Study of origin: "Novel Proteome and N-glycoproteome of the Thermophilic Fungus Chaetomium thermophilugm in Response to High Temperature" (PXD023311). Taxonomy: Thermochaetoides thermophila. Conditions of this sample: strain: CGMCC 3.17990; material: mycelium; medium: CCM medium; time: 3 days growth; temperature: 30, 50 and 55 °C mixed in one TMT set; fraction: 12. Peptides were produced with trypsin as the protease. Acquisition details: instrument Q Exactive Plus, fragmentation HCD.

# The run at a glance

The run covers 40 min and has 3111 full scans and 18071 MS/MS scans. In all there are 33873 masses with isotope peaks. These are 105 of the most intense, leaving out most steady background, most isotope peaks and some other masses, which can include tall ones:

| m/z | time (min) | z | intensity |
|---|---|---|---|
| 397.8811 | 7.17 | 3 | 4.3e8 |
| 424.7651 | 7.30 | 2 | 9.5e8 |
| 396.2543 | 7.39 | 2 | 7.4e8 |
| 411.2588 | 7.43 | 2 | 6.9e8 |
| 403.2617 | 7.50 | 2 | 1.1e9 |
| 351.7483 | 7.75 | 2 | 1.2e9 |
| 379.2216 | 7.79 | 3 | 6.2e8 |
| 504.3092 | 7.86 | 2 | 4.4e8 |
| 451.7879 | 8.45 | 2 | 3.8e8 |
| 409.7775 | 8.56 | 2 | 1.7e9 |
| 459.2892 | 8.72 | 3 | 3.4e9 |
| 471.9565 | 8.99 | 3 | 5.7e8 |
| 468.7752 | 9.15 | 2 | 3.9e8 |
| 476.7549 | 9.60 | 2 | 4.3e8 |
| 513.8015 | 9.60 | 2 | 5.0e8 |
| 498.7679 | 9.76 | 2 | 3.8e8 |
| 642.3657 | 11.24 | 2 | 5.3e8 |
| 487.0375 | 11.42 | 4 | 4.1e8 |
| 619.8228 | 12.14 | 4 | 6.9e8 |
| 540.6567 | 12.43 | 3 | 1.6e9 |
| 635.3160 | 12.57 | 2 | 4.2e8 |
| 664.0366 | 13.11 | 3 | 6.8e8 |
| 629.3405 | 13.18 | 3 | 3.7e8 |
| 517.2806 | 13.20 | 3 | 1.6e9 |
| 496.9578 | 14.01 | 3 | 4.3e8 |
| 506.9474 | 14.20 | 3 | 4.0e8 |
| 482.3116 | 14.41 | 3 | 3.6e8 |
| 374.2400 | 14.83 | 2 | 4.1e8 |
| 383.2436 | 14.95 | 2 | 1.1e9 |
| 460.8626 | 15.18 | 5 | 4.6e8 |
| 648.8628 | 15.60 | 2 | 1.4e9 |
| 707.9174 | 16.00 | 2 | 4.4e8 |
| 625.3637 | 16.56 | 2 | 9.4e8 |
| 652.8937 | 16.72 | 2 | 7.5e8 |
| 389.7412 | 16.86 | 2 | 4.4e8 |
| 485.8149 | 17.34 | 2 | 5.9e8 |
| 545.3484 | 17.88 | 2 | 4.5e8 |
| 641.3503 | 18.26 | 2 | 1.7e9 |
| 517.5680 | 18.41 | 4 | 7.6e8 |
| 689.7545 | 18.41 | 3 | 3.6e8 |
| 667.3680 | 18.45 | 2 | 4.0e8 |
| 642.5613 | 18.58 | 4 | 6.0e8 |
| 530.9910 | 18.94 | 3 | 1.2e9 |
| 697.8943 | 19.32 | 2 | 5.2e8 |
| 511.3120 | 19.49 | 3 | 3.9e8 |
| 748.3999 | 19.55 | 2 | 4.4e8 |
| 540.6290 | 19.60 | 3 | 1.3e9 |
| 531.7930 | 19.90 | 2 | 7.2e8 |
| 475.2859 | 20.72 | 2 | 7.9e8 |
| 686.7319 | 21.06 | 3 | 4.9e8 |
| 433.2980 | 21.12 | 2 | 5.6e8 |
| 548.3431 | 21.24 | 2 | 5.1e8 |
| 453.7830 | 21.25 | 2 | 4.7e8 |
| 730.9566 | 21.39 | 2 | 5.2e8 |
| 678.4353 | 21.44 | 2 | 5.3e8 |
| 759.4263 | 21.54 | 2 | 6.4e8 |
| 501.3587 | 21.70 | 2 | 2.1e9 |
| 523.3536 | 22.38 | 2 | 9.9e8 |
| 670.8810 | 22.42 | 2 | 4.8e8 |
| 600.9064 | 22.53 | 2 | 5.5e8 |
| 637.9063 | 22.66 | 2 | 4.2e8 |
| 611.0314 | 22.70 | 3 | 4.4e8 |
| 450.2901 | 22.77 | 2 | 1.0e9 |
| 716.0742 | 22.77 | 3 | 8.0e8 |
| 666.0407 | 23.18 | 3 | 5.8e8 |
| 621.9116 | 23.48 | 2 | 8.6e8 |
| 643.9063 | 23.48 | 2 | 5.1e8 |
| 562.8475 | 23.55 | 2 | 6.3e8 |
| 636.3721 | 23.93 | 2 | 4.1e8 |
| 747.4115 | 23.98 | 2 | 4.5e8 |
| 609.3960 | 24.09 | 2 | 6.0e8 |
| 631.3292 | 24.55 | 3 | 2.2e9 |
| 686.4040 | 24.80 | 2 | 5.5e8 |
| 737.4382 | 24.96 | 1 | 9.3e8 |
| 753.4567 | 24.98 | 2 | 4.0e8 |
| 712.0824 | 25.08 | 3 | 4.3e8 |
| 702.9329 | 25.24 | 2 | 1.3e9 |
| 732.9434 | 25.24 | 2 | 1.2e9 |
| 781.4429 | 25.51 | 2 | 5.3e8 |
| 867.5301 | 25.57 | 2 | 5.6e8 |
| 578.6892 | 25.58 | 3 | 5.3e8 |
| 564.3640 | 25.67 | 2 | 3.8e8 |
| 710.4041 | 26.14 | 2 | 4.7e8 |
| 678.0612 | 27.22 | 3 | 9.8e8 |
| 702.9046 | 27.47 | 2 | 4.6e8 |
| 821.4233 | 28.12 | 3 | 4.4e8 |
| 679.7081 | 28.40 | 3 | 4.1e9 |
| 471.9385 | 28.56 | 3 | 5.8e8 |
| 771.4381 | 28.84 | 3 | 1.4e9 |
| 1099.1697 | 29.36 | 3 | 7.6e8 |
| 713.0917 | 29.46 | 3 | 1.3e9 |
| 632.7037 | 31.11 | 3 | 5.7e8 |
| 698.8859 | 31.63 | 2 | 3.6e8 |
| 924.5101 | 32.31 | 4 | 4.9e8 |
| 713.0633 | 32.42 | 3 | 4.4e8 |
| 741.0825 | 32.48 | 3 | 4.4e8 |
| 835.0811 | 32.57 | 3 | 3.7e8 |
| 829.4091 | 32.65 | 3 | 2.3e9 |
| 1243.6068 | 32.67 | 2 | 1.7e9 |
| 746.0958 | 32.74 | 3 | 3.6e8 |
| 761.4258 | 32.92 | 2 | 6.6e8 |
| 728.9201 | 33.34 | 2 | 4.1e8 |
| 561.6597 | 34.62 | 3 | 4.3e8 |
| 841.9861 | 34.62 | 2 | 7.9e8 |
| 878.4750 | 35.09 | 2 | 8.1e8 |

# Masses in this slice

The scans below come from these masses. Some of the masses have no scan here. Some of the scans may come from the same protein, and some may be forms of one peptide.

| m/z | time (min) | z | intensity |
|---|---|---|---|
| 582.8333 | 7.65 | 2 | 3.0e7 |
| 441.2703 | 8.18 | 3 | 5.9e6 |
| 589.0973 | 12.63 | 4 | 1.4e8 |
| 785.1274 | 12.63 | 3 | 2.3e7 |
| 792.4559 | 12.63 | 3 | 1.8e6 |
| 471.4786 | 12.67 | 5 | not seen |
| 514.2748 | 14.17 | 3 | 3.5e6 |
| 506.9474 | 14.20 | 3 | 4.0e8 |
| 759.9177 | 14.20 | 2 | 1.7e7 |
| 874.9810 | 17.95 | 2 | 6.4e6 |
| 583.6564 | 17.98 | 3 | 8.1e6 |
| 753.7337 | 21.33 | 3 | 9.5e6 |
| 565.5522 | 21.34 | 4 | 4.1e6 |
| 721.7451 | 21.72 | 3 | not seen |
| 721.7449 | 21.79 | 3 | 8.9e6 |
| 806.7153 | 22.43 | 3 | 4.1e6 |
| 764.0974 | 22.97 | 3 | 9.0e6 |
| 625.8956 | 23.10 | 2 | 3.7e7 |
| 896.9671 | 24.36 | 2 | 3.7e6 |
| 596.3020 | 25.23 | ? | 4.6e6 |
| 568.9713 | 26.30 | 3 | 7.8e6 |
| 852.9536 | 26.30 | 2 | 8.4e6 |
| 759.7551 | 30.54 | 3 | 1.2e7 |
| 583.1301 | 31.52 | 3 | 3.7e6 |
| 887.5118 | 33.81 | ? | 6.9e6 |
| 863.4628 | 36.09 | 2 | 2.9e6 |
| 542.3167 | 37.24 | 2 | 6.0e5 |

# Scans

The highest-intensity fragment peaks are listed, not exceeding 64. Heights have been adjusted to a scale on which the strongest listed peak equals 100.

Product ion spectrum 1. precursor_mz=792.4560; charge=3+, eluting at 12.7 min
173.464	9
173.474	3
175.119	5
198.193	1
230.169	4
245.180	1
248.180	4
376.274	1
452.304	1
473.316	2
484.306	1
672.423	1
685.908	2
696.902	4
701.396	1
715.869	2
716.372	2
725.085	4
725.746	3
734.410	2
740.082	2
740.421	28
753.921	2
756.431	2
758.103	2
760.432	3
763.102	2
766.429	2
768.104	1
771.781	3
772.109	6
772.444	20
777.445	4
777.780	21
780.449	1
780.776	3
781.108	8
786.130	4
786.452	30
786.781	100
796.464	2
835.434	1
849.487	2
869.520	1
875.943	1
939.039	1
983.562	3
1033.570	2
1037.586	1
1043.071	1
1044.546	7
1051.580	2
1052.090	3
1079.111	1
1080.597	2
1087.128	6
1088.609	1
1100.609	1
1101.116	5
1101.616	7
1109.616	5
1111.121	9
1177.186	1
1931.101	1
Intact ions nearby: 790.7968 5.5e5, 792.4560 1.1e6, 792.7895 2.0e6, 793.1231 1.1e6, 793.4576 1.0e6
Putative IDs:
1. [TMT6plex]-K[TMT6plex]TTRPAQENISLGPQVR with a sodium ion in place of a proton (+21.982 Da); the site is not settled (about even, 40%)
From: 40S ribosomal protein S14-like protein (CTHT_0071230, G0SFL1, Chaetomium thermophilum), if the peptide is right
Peak identities:
175.119 → y1
756.431 → y7
869.520 → y8
983.562 → y9
715.869 → y13++
473.316 → b4++
696.902 → b8++
753.921 → b9++
939.039 → b13++
1051.580 → b15++
1101.116 → b16++
835.434 → y15-H2O++
1043.071 → b15-NH3++
786.452 → precursor-H2O+++
786.781 → precursor-NH3+++
230.169 → intact tag
716.372 → y13++ 13C
1052.090 → b15++ 13C
1101.616 → b16++ 13C

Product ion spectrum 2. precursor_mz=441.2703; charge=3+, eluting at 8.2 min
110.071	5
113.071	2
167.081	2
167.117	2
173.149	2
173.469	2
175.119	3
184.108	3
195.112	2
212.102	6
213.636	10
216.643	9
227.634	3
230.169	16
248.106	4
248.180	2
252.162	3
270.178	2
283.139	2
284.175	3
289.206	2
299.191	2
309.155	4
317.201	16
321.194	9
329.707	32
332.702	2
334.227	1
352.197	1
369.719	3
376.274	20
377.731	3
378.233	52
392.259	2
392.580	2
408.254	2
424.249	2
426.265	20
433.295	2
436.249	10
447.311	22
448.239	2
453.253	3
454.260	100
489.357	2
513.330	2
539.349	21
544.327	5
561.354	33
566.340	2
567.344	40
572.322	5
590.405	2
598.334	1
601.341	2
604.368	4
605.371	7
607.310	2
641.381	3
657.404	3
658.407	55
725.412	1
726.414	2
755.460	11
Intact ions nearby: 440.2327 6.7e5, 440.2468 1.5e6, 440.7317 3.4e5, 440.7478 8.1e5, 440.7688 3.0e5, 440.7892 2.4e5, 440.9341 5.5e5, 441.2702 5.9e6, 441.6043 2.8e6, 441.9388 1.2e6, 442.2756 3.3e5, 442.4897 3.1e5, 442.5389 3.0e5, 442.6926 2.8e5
Putative IDs:
1. [TMT6plex]-SHIPPNAK[TMT6plex] (almost certain, 99%)
From: Protein transport protein SEC31 (CTHT_0002660, G0RZE3, Chaetomium thermophilum)
Peak identities:
376.274 → y1
447.311 → y2
561.354 → y3
658.407 → y4
329.707 → y4++
755.460 → y5
378.233 → y5++
317.201 → b1
454.260 → b2
227.634 → b2++
567.344 → b3
284.175 → b3++
332.702 → b4++
544.327 → y3-NH3
641.381 → y4-NH3
321.194 → y4-NH3++
369.719 → y5-NH3++
436.249 → b2-H2O
289.206 → a1
426.265 → a2
539.349 → a3
167.117 → internal PP-CO
184.108 → internal PN-CO
195.112 → internal PP
212.102 → internal PN
283.139 → internal PNA
309.155 → internal PPN
110.071 → imm H
230.169 → intact tag

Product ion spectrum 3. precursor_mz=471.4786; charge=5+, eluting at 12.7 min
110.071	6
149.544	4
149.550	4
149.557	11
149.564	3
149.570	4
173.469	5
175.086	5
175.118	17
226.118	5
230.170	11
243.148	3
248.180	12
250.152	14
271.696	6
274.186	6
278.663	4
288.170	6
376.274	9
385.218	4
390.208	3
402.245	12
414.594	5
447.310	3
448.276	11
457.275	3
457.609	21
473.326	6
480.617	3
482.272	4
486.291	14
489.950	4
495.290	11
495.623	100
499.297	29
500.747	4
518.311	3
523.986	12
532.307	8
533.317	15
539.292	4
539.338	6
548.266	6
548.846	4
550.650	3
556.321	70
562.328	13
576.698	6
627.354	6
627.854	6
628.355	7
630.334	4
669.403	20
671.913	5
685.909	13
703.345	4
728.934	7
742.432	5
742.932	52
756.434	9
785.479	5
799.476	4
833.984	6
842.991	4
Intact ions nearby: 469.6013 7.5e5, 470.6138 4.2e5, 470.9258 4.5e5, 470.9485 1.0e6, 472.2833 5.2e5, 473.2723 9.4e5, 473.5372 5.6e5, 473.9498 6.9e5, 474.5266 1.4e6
Putative IDs:
1. [TMT6plex]-K[TMT6plex]TTRPAQENISLGPQVR (almost certain, 99%)
From: 40S ribosomal protein S14-like protein (CTHT_0071230, G0SFL1, Chaetomium thermophilum)
Peak identities:
175.118 → y1
274.186 → y2
402.245 → y3
499.297 → y4
250.152 → y4++
556.321 → y5
278.663 → y5++
669.403 → y6
756.434 → y7
414.594 → b7+++
685.909 → b8++
457.609 → b8+++
742.932 → b9++
495.623 → b9+++
799.476 → b10++
533.317 → b10+++
842.991 → b11++
562.328 → b11+++
385.218 → y3-NH3
482.272 → y4-NH3
539.292 → y5-NH3
548.846 → b6-NH3++
833.984 → b11-H2O++
226.118 → internal PQ
230.170 → intact tag

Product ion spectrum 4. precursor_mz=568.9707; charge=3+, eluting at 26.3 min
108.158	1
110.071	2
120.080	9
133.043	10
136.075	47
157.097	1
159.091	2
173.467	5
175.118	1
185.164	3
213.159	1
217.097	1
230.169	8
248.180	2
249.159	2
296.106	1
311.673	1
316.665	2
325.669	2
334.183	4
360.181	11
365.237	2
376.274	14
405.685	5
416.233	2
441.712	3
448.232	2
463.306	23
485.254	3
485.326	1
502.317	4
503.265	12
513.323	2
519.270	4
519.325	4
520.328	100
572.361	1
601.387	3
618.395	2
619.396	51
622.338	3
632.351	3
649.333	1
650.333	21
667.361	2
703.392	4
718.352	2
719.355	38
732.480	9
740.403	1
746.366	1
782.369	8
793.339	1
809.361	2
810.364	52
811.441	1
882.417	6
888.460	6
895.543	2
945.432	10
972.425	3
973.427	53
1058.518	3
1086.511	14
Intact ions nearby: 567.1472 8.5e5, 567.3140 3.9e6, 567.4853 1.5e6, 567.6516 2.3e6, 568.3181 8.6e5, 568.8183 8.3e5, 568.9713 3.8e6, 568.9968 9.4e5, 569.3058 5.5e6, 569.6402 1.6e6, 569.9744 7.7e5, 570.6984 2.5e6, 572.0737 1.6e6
Putative IDs:
1. [TMT6plex]-DASFC[Carbamidomethyl]YLVGSK[TMT6plex] (almost certain, 99%)
From: Protein transport protein SEC31 (CTHT_0002660, G0RZE3, Chaetomium thermophilum)
Peak identities:
376.274 → y1
463.306 → y2
520.328 → y3
619.396 → y4
732.480 → y5
895.543 → y6
416.233 → b2
503.265 → b3
650.333 → b4
810.364 → b5
973.427 → b6
1086.511 → b7
502.317 → y3-H2O
601.387 → y4-H2O
485.254 → b3-H2O
622.338 → a4
782.369 → a5
945.432 → a6
1058.518 → a7
157.097 → internal VG
185.164 → internal LV-CO
213.159 → internal LV
120.080 → imm F
133.043 → imm C(cam)
136.075 → imm Y
230.169 → intact tag

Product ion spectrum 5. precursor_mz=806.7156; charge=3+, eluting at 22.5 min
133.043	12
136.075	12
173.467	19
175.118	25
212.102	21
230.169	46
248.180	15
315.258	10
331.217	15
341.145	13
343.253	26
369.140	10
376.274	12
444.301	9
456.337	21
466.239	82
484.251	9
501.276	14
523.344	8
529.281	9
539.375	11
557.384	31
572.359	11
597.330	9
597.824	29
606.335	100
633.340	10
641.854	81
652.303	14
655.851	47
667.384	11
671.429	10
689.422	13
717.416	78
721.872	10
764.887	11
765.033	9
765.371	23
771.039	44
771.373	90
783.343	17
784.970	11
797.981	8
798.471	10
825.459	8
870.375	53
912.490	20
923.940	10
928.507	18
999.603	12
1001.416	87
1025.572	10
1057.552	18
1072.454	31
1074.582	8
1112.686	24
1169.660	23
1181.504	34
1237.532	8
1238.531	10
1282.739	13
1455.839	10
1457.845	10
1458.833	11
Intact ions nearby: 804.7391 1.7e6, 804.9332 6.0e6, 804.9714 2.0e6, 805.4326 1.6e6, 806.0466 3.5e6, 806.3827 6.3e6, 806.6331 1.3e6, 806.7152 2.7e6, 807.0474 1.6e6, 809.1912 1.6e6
Putative IDs: no confident match
Several fragments fit a peptide of similar m/z: [TMT6plex]-TIGAVNTIIPQTR (2+), giving y1 175.118, b2 444.301, y4 501.276, b4 572.359, b5 671.429, b8 999.603, b9 1112.686, y11 1169.660, y12 1282.739

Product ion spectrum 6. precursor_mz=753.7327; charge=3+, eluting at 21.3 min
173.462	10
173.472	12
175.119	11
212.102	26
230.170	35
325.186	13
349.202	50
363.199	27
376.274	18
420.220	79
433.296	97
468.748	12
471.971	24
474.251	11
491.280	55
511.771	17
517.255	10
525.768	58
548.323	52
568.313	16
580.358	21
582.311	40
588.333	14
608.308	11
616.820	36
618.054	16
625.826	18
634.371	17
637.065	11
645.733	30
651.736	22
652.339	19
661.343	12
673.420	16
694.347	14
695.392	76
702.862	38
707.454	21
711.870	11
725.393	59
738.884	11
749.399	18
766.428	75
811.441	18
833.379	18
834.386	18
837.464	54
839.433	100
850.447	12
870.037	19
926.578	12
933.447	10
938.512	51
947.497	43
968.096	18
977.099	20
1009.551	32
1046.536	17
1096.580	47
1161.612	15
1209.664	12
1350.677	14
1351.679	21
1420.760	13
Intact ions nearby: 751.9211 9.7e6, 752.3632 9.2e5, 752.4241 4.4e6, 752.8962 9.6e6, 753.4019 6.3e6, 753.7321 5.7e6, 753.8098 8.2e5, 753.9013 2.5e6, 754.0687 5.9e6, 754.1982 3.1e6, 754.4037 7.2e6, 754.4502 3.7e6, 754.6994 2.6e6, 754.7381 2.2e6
Putative IDs:
1. [TMT6plex]-FNPHNPNLSATAAFDGK[TMT6plex] (almost certain, 99%)
From: Protein transport protein SEC31 (CTHT_0002660, G0RZE3, Chaetomium thermophilum)
Peak identities:
376.274 → y1
433.296 → y2
548.323 → y3
695.392 → y4
766.428 → y5
837.464 → y6
938.512 → y7
1009.551 → y8
1096.580 → y9
1209.664 → y10
1420.760 → y12
491.280 → b2
588.333 → b3
725.393 → b4
363.199 → b4++
839.433 → b5
420.220 → b5++
468.748 → b6++
525.768 → b7++
582.311 → b8++
625.826 → b9++
661.343 → b10++
711.870 → b11++
749.399 → y5-NH3
474.251 → b2-NH3
517.255 → b7-NH3++
616.820 → b9-H2O++
652.339 → b10-H2O++
702.862 → b11-H2O++
811.441 → a5
212.102 → internal NP
325.186 → internal PNL
230.170 → intact tag

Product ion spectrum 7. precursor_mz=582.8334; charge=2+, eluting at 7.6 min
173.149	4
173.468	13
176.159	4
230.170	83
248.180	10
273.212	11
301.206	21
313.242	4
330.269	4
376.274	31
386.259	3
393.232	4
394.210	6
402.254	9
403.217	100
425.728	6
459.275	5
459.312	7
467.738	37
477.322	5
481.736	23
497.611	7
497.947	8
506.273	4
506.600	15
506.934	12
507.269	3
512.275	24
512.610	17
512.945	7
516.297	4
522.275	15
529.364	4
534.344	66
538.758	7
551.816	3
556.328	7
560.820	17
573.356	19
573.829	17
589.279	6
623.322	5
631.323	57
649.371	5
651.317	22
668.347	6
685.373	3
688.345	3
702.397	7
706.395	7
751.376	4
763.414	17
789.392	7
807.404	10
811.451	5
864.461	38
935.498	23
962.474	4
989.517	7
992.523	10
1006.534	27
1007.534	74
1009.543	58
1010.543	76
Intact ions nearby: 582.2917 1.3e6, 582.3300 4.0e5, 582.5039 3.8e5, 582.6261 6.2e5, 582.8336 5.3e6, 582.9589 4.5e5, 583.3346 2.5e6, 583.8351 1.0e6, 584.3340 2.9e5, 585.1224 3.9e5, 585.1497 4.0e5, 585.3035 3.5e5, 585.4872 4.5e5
Putative IDs:
1. [TMT6plex]-ATGGN[Deamidated]GTK[TMT6plex] (almost certain, 99%)
From: 40S ribosomal protein S14-like protein (CTHT_0071230, G0SFL1, Chaetomium thermophilum)
Peak identities:
376.274 → y1
477.322 → y2
534.344 → y3
649.371 → y4
706.395 → y5
763.414 → y6
864.461 → y7
301.206 → b1
402.254 → b2
459.275 → b3
516.297 → b4
631.323 → b5
688.345 → b6
789.392 → b7
459.312 → y2-H2O
273.212 → a1
573.829 → precursor-H2O++
230.170 → intact tag

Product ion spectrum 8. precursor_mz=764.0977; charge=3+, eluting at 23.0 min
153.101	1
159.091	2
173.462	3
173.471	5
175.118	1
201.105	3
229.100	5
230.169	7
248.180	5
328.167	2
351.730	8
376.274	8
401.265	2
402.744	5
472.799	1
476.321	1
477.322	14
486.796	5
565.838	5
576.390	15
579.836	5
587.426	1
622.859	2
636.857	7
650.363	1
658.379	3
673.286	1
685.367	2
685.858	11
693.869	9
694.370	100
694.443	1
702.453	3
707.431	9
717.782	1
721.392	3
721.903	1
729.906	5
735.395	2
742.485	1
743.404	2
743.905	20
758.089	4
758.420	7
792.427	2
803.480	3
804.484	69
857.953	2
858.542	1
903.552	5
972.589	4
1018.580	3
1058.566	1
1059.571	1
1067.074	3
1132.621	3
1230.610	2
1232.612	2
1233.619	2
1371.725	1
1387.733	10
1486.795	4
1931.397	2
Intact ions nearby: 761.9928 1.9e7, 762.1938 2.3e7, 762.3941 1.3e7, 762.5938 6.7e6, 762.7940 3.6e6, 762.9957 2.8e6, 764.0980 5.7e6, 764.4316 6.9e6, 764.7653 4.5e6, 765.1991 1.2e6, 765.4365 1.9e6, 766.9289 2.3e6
Putative IDs:
1. [TMT6plex]-K[TMT6plex]DVGNWNDVPMVTK[TMT6plex] (almost certain, 99%)
From: Protein transport protein SEC31 (CTHT_0002660, G0RZE3, Chaetomium thermophilum)
Peak identities:
376.274 → y1
477.322 → y2
576.390 → y3
707.431 → y4
804.484 → y5
402.744 → y5++
903.552 → y6
1018.580 → y7
1132.621 → y8
587.426 → b1
702.453 → b2
351.730 → b2++
401.265 → b3++
858.542 → b4
972.589 → b5
486.796 → b5++
579.836 → b6++
636.857 → b7++
1387.733 → b8
694.370 → b8++
1486.795 → b9
743.905 → b9++
792.427 → b10++
857.953 → b11++
685.367 → b8-H2O++
685.858 → b8-NH3++
735.395 → b9-NH3++
758.089 → precursor-H2O+++
758.420 → precursor-NH3+++
201.105 → internal PM-CO
229.100 → internal PM
328.167 → internal VPM
159.091 → imm W
230.169 → intact tag

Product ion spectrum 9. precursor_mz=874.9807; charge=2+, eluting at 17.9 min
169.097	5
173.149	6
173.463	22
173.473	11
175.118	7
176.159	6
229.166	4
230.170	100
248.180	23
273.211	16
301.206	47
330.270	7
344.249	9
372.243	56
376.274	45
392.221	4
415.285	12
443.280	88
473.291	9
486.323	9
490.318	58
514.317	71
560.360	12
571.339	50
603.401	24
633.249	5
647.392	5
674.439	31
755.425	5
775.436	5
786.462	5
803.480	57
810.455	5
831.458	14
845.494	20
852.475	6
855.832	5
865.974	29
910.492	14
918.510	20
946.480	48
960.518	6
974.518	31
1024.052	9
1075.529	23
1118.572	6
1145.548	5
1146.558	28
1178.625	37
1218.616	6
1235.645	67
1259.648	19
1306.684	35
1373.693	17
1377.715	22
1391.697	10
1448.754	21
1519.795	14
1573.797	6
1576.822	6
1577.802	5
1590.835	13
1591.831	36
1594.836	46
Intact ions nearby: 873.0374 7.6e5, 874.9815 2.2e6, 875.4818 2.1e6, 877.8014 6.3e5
Putative IDs:
1. [TMT6plex]-AAAAGPYDEAINK[TMT6plex] (almost certain, 99%)
From: Class E vacuolar protein-sorting machinery protein HSE1 (CTHT_0042300, G0SAH4, Chaetomium thermophilum)
Peak identities:
376.274 → y1
490.318 → y2
603.401 → y3
674.439 → y4
803.480 → y5
918.510 → y6
1178.625 → y8
1235.645 → y9
1306.684 → y10
1377.715 → y11
1448.754 → y12
301.206 → b1
372.243 → b2
443.280 → b3
514.317 → b4
571.339 → b5
831.458 → b7
946.480 → b8
1075.529 → b9
1146.558 → b10
1259.648 → b11
1373.693 → b12
473.291 → y2-NH3
786.462 → y5-NH3
1218.616 → y9-NH3
273.211 → a1
344.249 → a2
415.285 → a3
486.323 → a4
1118.572 → a10
865.974 → precursor-H2O++
230.170 → intact tag

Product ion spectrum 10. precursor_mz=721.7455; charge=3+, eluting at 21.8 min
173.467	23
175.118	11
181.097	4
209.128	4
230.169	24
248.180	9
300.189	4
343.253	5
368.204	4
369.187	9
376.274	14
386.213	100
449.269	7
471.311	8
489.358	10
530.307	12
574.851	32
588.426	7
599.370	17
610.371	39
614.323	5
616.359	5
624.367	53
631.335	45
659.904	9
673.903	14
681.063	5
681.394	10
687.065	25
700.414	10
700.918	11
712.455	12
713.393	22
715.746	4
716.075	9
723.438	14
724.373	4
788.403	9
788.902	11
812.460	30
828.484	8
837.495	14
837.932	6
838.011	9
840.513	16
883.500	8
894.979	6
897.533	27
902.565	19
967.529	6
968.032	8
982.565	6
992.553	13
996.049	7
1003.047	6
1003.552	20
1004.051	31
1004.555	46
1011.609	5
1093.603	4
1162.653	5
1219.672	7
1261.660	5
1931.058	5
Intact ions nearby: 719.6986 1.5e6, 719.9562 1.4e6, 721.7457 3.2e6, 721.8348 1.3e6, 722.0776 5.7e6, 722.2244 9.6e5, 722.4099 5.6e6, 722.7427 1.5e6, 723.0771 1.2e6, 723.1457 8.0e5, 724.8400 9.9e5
Putative IDs:
1. [TMT6plex]-TEEEK[TMT6plex]ADWQVLK[TMT6plex] (almost certain, 99%)
From: Protein transport protein SEC31 (CTHT_0002660, G0RZE3, Chaetomium thermophilum)
Peak identities:
376.274 → y1
489.358 → y2
588.426 → y3
902.565 → y5
723.438 → y8++
1261.660 → b7
631.335 → b7++
724.373 → b8++
788.403 → b9++
837.932 → b10++
715.746 → precursor-H2O+++
716.075 → precursor-NH3+++
230.169 → intact tag
788.902 → b9++ 13C

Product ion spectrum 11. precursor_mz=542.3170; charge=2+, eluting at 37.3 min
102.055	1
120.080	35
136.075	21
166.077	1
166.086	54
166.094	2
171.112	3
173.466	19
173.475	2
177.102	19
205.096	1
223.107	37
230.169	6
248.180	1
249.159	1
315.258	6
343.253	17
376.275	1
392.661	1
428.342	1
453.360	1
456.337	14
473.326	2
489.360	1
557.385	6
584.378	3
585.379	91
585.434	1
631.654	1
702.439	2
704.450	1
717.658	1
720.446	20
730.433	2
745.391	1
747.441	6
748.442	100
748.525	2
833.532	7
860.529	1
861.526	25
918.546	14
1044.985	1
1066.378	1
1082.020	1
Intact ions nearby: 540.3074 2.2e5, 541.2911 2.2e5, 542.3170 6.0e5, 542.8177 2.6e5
Putative IDs:
1. [TMT6plex]-IIEYLGF (almost certain, 99%)
From: Protein transport protein SEC31 (CTHT_0002660, G0RZE3, Chaetomium thermophilum)
Peak identities:
166.086 → y1
223.107 → y2
343.253 → b1
456.337 → b2
585.379 → b3
748.442 → b4
861.526 → b5
918.546 → b6
205.096 → y2-H2O
730.433 → b4-H2O
315.258 → a1
428.342 → a2
557.385 → a3
720.446 → a4
833.532 → a5
171.112 → internal LG
102.055 → imm E
120.080 → imm F
136.075 → imm Y
230.169 → intact tag

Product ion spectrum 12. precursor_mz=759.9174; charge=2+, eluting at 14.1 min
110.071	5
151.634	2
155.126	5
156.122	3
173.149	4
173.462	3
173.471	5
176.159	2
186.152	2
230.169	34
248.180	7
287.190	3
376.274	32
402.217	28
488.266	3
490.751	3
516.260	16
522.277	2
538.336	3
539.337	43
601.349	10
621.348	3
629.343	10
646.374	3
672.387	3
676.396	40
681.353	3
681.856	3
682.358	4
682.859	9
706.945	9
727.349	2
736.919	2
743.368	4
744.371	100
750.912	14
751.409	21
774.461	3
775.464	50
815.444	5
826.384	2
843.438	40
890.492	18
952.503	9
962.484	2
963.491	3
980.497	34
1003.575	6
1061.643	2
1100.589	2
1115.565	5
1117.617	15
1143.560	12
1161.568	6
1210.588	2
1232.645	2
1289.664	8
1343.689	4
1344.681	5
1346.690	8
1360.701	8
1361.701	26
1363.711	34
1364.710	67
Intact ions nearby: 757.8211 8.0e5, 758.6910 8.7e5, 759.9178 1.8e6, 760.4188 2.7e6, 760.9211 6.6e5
Putative IDs:
1. [TMT6plex]-GDNIDVHYK[TMT6plex] (almost certain, 99%)
From: peptidylprolyl isomerase (CTHT_0068320, G0SH14, Chaetomium thermophilum)
Peak identities:
376.274 → y1
539.337 → y2
676.396 → y3
775.464 → y4
890.492 → y5
1003.575 → y6
1117.617 → y7
1232.645 → y8
287.190 → b1
402.217 → b2
516.260 → b3
629.343 → b4
744.371 → b5
843.438 → b6
980.497 → b7
490.751 → b7++
1143.560 → b8
1100.589 → y7-NH3
727.349 → b5-NH3
962.484 → b7-H2O
488.266 → a3
601.349 → a4
815.444 → a6
952.503 → a7
1115.565 → a8
750.912 → precursor-H2O++
751.409 → precursor-NH3++
110.071 → imm H
230.169 → intact tag
963.491 → b7-H2O 13C

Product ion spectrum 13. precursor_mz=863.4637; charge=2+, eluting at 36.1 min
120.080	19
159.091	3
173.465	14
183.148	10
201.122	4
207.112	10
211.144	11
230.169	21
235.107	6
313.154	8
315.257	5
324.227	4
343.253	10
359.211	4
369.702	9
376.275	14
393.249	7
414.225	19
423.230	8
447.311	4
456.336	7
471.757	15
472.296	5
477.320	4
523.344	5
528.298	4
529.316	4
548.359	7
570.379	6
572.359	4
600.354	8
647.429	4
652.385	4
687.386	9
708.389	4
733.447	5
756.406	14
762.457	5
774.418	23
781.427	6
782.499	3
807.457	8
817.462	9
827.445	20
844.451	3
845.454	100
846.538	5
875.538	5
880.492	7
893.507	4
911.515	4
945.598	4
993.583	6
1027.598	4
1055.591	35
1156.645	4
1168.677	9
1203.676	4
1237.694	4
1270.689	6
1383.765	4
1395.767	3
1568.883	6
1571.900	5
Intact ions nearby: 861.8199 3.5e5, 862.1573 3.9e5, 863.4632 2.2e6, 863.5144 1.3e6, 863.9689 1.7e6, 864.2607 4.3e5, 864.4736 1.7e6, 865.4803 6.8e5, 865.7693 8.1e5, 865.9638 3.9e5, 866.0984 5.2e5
Putative IDs:
1. [TMT6plex]-EIGASSAPLLSASFF (almost certain, 99%)
From: NADH-ubiquinone oxidoreductase (CTHT_0010950, G0S0R3, Chaetomium thermophilum)
Peak identities:
313.154 → y2
359.211 → b1
472.296 → b2
529.316 → b3
600.354 → b4
687.386 → b5
774.418 → b6
845.454 → b7
1055.591 → b9
1168.677 → b10
756.406 → b6-H2O
827.445 → b7-H2O
1237.694 → b11-H2O
1395.767 → b13-H2O
572.359 → a4
817.462 → a7
1027.598 → a9
183.148 → internal PL-CO
201.122 → internal LS
207.112 → internal SF-CO
211.144 → internal PL
235.107 → internal SF
324.227 → internal PLL
120.080 → imm F
230.169 → intact tag

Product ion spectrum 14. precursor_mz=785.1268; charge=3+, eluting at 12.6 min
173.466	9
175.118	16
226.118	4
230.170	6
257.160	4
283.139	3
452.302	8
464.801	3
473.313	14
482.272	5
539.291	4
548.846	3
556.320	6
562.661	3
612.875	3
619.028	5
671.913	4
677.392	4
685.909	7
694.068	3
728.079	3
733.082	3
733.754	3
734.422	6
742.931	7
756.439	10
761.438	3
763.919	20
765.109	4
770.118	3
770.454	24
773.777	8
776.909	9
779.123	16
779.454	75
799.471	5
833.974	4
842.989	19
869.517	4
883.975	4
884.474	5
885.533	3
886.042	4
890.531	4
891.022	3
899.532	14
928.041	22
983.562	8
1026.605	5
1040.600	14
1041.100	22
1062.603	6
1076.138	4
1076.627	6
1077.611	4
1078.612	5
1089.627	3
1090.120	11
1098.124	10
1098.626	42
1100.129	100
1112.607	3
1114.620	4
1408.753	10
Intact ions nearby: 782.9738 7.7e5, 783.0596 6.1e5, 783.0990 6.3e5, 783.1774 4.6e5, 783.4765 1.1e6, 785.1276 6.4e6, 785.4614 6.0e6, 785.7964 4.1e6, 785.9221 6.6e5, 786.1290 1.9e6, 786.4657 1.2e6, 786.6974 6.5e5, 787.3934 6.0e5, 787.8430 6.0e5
The same neutral mass as scan 3, in a different charge state and at about the same time. Shared peaks include that scan's b8++, b9++, b10++, b11++, y1, y5 and y7.
Putative IDs:
1. [TMT6plex]-K[TMT6plex]TTRPAQENISLGPQVR (almost certain, 99%)
From: 40S ribosomal protein S14-like protein (CTHT_0071230, G0SFL1, Chaetomium thermophilum)
Peak identities:
175.118 → y1
556.320 → y5
756.439 → y7
869.517 → y8
983.562 → y9
1112.607 → y10
1408.753 → y13
883.975 → y16++
473.313 → b4++
685.909 → b8++
742.931 → b9++
799.471 → b10++
842.989 → b11++
899.532 → b12++
928.041 → b13++
1040.600 → b15++
1090.120 → b16++
257.160 → y2-NH3
482.272 → y4-NH3
539.291 → y5-NH3
464.801 → b4-NH3++
548.846 → b6-NH3++
612.875 → b7-NH3++
677.392 → b8-NH3++
734.422 → b9-NH3++
833.974 → b11-H2O++
890.531 → b12-H2O++
891.022 → b12-NH3++
779.123 → precursor-H2O+++
779.454 → precursor-NH3+++
226.118 → internal PQ
283.139 → internal GPQ
230.170 → intact tag
884.474 → y16++ 13C
1041.100 → b15++ 13C

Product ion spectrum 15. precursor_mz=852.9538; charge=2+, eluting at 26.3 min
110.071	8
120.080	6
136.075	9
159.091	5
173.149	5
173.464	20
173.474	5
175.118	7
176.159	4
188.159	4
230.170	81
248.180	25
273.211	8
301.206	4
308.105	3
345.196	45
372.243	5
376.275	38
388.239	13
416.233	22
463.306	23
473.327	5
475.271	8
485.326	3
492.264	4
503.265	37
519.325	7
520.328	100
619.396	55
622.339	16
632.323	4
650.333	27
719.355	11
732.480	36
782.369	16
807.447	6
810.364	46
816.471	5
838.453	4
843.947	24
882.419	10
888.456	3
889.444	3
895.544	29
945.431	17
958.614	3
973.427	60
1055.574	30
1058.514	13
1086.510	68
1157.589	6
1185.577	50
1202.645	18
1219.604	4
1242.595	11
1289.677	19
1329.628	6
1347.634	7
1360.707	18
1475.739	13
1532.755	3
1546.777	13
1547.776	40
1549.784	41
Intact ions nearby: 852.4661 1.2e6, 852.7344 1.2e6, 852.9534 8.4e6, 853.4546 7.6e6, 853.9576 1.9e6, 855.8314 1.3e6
The same neutral mass as scan 4, in a different charge state and at about the same time. Recurring here: that scan's b6, b7, y1, y2, y3, y4, y5 and y6.
Putative IDs:
1. [TMT6plex]-DASFC[Carbamidomethyl]YLVGSK[TMT6plex] (almost certain, 99%)
From: Protein transport protein SEC31 (CTHT_0002660, G0RZE3, Chaetomium thermophilum)
Peak identities:
376.275 → y1
463.306 → y2
520.328 → y3
619.396 → y4
732.480 → y5
895.544 → y6
1055.574 → y7
1202.645 → y8
1289.677 → y9
1360.707 → y10
345.196 → b1
416.233 → b2
503.265 → b3
650.333 → b4
810.364 → b5
973.427 → b6
1086.510 → b7
1185.577 → b8
1242.595 → b9
1329.628 → b10
632.323 → b4-H2O
388.239 → a2
475.271 → a3
622.339 → a4
782.369 → a5
945.431 → a6
1058.514 → a7
1157.589 → a8
843.947 → precursor-H2O++
308.105 → internal FC[Carbamidomethyl]
120.080 → imm F
136.075 → imm Y
230.170 → intact tag

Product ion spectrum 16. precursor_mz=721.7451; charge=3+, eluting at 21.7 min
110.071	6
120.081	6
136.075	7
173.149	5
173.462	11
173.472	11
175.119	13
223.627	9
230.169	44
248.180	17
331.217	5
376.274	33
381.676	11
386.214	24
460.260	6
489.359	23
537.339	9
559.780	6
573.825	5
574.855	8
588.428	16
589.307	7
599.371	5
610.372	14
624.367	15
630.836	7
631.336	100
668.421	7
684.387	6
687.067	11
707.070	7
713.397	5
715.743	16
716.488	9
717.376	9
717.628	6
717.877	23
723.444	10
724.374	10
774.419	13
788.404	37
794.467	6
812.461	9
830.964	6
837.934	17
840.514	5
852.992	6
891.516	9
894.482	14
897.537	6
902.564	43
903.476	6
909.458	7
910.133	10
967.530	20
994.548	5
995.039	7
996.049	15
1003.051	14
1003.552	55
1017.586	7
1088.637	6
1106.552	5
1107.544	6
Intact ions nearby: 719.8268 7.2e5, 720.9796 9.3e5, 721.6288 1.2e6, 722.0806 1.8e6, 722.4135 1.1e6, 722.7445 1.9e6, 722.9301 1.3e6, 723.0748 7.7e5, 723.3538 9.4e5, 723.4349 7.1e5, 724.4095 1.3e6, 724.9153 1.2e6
Same precursor as scan 10 and at about the same time. Recurring here: scan 10's b8++, b9++, b10++, y1, y2, y3, y5 and y8++.
Putative IDs:
1. [TMT6plex]-TEEEK[TMT6plex]ADWQVLK[TMT6plex] (almost certain, 99%)
From: Protein transport protein SEC31 (CTHT_0002660, G0RZE3, Chaetomium thermophilum)
Peak identities:
376.274 → y1
489.359 → y2
588.428 → y3
716.488 → y4
902.564 → y5
1017.586 → y6
1088.637 → y7
723.444 → y8++
331.217 → b1
460.260 → b2
589.307 → b3
573.825 → b6++
631.336 → b7++
724.374 → b8++
788.404 → b9++
837.934 → b10++
894.482 → b11++
715.743 → precursor-H2O+++
230.169 → intact tag

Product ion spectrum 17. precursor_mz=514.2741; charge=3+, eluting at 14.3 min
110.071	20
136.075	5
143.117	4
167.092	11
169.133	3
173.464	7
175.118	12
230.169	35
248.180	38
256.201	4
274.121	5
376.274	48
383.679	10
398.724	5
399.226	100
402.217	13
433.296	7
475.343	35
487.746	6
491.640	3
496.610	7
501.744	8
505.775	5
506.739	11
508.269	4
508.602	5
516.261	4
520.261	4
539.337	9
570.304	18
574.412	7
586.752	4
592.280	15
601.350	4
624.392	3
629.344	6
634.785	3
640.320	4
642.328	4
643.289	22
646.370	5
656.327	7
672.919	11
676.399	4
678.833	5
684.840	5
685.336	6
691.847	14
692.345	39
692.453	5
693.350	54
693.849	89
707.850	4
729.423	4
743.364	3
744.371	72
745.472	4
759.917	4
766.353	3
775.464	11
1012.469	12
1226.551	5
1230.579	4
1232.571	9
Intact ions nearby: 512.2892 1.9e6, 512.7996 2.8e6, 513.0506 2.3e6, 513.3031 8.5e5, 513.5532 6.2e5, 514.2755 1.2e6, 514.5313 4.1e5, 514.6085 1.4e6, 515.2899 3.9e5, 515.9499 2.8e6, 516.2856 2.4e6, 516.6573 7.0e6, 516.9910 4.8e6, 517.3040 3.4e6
Relative to scan 12, this peptide measures about 21.98 Da heavier. Recurring here: scan 12's b2, b3, b4, y1, y2, y3 and y4. Moved by the same mass, divided by the ion's charge: that scan's b5 to 766.353, b7++ to 501.744.
Putative IDs:
1. [TMT6plex]-GDNIDVHYK[TMT6plex] with a sodium ion in place of a proton (+21.982 Da) (unlocalised) (highly likely, 90%)
From: peptidylprolyl isomerase (CTHT_0068320, G0SH14, Chaetomium thermophilum)
Peak identities:
376.274 → y1
539.337 → y2
676.399 → y3
775.464 → y4
570.304 → y7++
402.217 → b2
516.261 → b3
629.344 → b4
766.353 → b5
501.744 → b7++
601.350 → a4
508.269 → precursor-H2O+++
508.602 → precursor-NH3+++
110.071 → imm H
136.075 → imm Y
230.169 → intact tag

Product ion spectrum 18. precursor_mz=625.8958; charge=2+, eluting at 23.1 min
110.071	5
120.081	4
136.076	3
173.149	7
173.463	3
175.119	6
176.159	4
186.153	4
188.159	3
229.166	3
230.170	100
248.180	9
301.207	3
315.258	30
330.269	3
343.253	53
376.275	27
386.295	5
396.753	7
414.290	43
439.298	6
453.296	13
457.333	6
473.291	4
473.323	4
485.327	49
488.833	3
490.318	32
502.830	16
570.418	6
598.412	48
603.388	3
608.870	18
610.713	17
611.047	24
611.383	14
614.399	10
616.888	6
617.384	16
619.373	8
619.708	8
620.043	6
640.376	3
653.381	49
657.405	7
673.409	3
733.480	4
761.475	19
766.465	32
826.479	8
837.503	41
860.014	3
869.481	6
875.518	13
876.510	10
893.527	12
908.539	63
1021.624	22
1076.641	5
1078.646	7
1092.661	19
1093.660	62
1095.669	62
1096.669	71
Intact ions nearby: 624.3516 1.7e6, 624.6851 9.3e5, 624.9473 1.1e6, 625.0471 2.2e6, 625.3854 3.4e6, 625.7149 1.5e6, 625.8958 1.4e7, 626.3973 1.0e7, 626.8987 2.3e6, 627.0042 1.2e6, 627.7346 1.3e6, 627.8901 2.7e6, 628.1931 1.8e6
Putative IDs:
1. [TMT6plex]-LAALYNK[TMT6plex] (about even, 60%)
2. [TMT6plex]-LAAIYNK[TMT6plex] (about even, 40%)
From: Protein transport protein SEC31 (CTHT_0002660, G0RZE3, Chaetomium thermophilum)
Peak identities, assuming the first:
376.275 → y1
490.318 → y2
653.381 → y3
766.465 → y4
837.503 → y5
908.539 → y6
343.253 → b1
414.290 → b2
485.327 → b3
598.412 → b4
761.475 → b5
875.518 → b6
473.291 → y2-NH3
315.258 → a1
386.295 → a2
457.333 → a3
570.418 → a4
733.480 → a5
616.888 → precursor-H2O++
617.384 → precursor-NH3++
136.076 → imm Y
230.170 → intact tag

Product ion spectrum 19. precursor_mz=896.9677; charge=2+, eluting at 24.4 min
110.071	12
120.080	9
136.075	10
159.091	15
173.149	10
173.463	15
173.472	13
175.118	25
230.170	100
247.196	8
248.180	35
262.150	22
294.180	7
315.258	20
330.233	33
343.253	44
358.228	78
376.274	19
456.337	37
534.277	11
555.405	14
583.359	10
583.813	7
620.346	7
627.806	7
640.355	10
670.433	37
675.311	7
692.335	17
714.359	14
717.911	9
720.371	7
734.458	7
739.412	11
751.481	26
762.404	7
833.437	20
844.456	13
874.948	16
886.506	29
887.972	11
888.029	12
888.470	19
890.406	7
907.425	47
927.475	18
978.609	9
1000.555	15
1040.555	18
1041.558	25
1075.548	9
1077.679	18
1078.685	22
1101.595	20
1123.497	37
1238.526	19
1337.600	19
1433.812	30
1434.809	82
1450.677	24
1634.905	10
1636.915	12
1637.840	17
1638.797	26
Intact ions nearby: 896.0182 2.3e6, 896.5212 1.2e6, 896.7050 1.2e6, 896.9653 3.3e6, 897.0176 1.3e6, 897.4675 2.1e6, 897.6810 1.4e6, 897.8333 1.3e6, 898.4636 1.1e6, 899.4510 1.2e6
Putative IDs:
1. [TMT6plex]-LLVDTDNTPGFESR (almost certain, 99%)
From: Vacuolar calcium ion transporter (CTHT_0041470, G0SA96, Chaetomium thermophilum)
Peak identities:
175.118 → y1
262.150 → y2
692.335 → y6
907.425 → y8
1123.497 → y10
1238.526 → y11
1337.600 → y12
1450.677 → y13
343.253 → b1
456.337 → b2
555.405 → b3
670.433 → b4
886.506 → b6
1000.555 → b7
1101.595 → b8
675.311 → y6-NH3
890.406 → y8-NH3
315.258 → a1
120.080 → imm F
230.170 → intact tag
Likely interfering peptide: [TMT6plex]-QPGSDVNLPPVVLAR (2+), giving b5 714.359, y7 751.481, b7 927.475, y9 978.609, b8 1040.555, y10 1077.679, y14 1433.812

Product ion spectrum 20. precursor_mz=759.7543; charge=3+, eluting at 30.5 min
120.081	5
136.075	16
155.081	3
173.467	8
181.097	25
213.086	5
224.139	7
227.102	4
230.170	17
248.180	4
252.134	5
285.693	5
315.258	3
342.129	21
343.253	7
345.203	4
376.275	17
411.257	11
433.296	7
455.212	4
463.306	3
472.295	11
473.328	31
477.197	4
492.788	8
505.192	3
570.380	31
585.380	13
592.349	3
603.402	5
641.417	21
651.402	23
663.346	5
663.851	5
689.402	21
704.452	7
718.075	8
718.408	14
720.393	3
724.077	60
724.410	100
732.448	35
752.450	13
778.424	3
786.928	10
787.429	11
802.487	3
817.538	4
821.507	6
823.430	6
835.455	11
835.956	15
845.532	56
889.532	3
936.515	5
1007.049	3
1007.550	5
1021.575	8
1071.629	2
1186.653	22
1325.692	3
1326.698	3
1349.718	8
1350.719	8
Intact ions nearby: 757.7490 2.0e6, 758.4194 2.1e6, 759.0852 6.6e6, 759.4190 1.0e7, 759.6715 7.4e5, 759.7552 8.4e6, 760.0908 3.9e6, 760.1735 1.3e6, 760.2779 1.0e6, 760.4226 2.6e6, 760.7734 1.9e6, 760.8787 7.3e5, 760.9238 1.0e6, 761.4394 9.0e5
Putative IDs:
1. [TMT6plex]-VIFTTTEPDLELPESK[TMT6plex] (highly likely, 90%)
From: Ribosome biogenesis protein YTM1 (YTM1, G0SFB5, Chaetomium thermophilum)
Peak identities:
376.275 → y1
463.306 → y2
592.349 → y3
689.402 → y4
345.203 → y4++
802.487 → y5
1021.575 → b7
120.081 → imm F
230.170 → intact tag

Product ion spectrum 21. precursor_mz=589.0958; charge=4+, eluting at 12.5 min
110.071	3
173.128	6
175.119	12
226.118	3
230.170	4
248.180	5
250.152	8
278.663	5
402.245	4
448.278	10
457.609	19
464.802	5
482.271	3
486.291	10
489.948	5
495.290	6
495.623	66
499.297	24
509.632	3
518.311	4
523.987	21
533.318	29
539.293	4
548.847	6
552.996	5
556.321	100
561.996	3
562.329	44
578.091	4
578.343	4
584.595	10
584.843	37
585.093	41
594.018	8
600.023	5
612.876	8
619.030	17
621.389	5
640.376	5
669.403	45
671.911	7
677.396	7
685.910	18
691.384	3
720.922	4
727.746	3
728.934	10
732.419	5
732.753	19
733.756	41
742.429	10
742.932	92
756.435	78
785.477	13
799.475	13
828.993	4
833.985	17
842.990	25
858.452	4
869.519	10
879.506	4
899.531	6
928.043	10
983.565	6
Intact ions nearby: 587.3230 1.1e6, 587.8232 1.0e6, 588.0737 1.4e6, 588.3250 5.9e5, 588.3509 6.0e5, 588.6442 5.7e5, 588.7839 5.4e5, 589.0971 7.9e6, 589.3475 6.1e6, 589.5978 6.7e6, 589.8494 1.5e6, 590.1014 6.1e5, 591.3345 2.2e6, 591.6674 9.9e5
Same neutral mass as scan 3, at another charge and at about the same time. The peaks in common include scan 3's y1, y3, y4, y4++, y5, y5++, y6 and y7.
Putative IDs:
1. [TMT6plex]-K[TMT6plex]TTRPAQENISLGPQVR (almost certain, 99%)
From: 40S ribosomal protein S14-like protein (CTHT_0071230, G0SFL1, Chaetomium thermophilum)
Peak identities:
175.119 → y1
402.245 → y3
499.297 → y4
250.152 → y4++
556.321 → y5
278.663 → y5++
669.403 → y6
756.435 → y7
869.519 → y8
983.565 → y9
621.389 → b7++
685.910 → b8++
457.609 → b8+++
742.932 → b9++
495.623 → b9+++
799.475 → b10++
533.318 → b10+++
842.990 → b11++
562.329 → b11+++
899.531 → b12++
600.023 → b12+++
928.043 → b13++
619.030 → b13+++
482.271 → y4-NH3
539.293 → y5-NH3
464.802 → b4-NH3++
548.847 → b6-NH3++
612.876 → b7-NH3++
677.396 → b8-NH3++
833.985 → b11-H2O++
584.595 → precursor-H2O++++
584.843 → precursor-NH3++++
226.118 → internal PQ
230.170 → intact tag
585.093 → precursor-NH3++++ 13C

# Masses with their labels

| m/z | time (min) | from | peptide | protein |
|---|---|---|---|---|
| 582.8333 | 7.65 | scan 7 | [TMT6plex]-ATGGN[Deamidated]GTK[TMT6plex] | 40S ribosomal protein S14-like protein (G0SFL1) |
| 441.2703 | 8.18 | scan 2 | [TMT6plex]-SHIPPNAK[TMT6plex] | Protein transport protein SEC31 (G0RZE3) |
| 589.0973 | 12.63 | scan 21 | [TMT6plex]-K[TMT6plex]TTRPAQENISLGPQVR | 40S ribosomal protein S14-like protein (G0SFL1) |
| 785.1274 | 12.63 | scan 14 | [TMT6plex]-K[TMT6plex]TTRPAQENISLGPQVR | 40S ribosomal protein S14-like protein (G0SFL1) |
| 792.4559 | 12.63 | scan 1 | [TMT6plex]-K[TMT6plex]TTRPAQENISLGPQVR, carrying a sodium ion in place of a proton (+21.982 Da) at an undetermined site (only a guess) | 40S ribosomal protein S14-like protein (G0SFL1), if the peptide is right |
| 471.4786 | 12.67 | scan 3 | [TMT6plex]-K[TMT6plex]TTRPAQENISLGPQVR | 40S ribosomal protein S14-like protein (G0SFL1) |
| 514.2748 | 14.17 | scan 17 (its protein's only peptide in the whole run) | [TMT6plex]-GDNIDVHYK[TMT6plex] plus a sodium ion in place of a proton (+21.982 Da), site not determined | peptidylprolyl isomerase (G0SH14) (rests on one peptide) |
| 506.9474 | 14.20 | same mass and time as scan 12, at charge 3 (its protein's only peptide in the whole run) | [TMT6plex]-GDNIDVHYK[TMT6plex] | peptidylprolyl isomerase (G0SH14) (rests on one peptide) |
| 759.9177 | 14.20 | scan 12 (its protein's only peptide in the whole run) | [TMT6plex]-GDNIDVHYK[TMT6plex] | peptidylprolyl isomerase (G0SH14) (rests on one peptide) |
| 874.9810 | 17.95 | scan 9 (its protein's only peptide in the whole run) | [TMT6plex]-AAAAGPYDEAINK[TMT6plex] | Class E vacuolar protein-sorting machinery protein HSE1 (G0SAH4) (rests on one peptide) |
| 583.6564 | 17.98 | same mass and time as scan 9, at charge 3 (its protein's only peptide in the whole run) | [TMT6plex]-AAAAGPYDEAINK[TMT6plex] | Class E vacuolar protein-sorting machinery protein HSE1 (G0SAH4) (rests on one peptide) |
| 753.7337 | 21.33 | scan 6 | [TMT6plex]-FNPHNPNLSATAAFDGK[TMT6plex] | Protein transport protein SEC31 (G0RZE3) |
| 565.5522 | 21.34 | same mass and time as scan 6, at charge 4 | [TMT6plex]-FNPHNPNLSATAAFDGK[TMT6plex] | Protein transport protein SEC31 (G0RZE3) |
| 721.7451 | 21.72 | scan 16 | [TMT6plex]-TEEEK[TMT6plex]ADWQVLK[TMT6plex] | Protein transport protein SEC31 (G0RZE3) |
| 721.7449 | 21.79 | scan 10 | [TMT6plex]-TEEEK[TMT6plex]ADWQVLK[TMT6plex] | Protein transport protein SEC31 (G0RZE3) |
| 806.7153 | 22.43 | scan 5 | no label | - |
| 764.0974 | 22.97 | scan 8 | [TMT6plex]-K[TMT6plex]DVGNWNDVPMVTK[TMT6plex] | Protein transport protein SEC31 (G0RZE3) |
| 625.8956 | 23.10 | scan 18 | [TMT6plex]-LAALYNK[TMT6plex] (I or L uncertain) | Protein transport protein SEC31 (G0RZE3) |
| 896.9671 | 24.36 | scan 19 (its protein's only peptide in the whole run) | [TMT6plex]-LLVDTDNTPGFESR | Vacuolar calcium ion transporter (G0SA96) (rests on one peptide) |
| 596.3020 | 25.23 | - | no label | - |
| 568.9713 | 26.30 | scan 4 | [TMT6plex]-DASFC[Carbamidomethyl]YLVGSK[TMT6plex] | Protein transport protein SEC31 (G0RZE3) |
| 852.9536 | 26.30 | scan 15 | [TMT6plex]-DASFC[Carbamidomethyl]YLVGSK[TMT6plex] | Protein transport protein SEC31 (G0RZE3) |
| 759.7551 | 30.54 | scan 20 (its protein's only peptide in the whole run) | [TMT6plex]-VIFTTTEPDLELPESK[TMT6plex] | YTM1 (rests on one peptide) |
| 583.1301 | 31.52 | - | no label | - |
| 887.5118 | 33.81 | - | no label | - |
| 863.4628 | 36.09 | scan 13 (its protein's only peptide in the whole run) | [TMT6plex]-EIGASSAPLLSASFF | NADH-ubiquinone oxidoreductase (G0S0R3) (rests on one peptide) |
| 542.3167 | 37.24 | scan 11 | [TMT6plex]-IIEYLGF | Protein transport protein SEC31 (G0RZE3) |

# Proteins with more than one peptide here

- Scans 2, 4, 6, 8, 10, 11, 15, 16 and 18: 7 peptides of Protein transport protein SEC31 (CTHT_0002660, G0RZE3, Chaetomium thermophilum). These scans cover residues 305-321, 441-452, 463-469, 664-674, 739-745, 900-913 and 1128-1135 of its 1235 residues.
- Scans 3, 7, 14 and 21: 2 peptides of 40S ribosomal protein S14-like protein (CTHT_0071230, G0SFL1, Chaetomium thermophilum). These scans cover residues 5-21 and 98-105 of its 150 residues. Scan 1 may belong here too.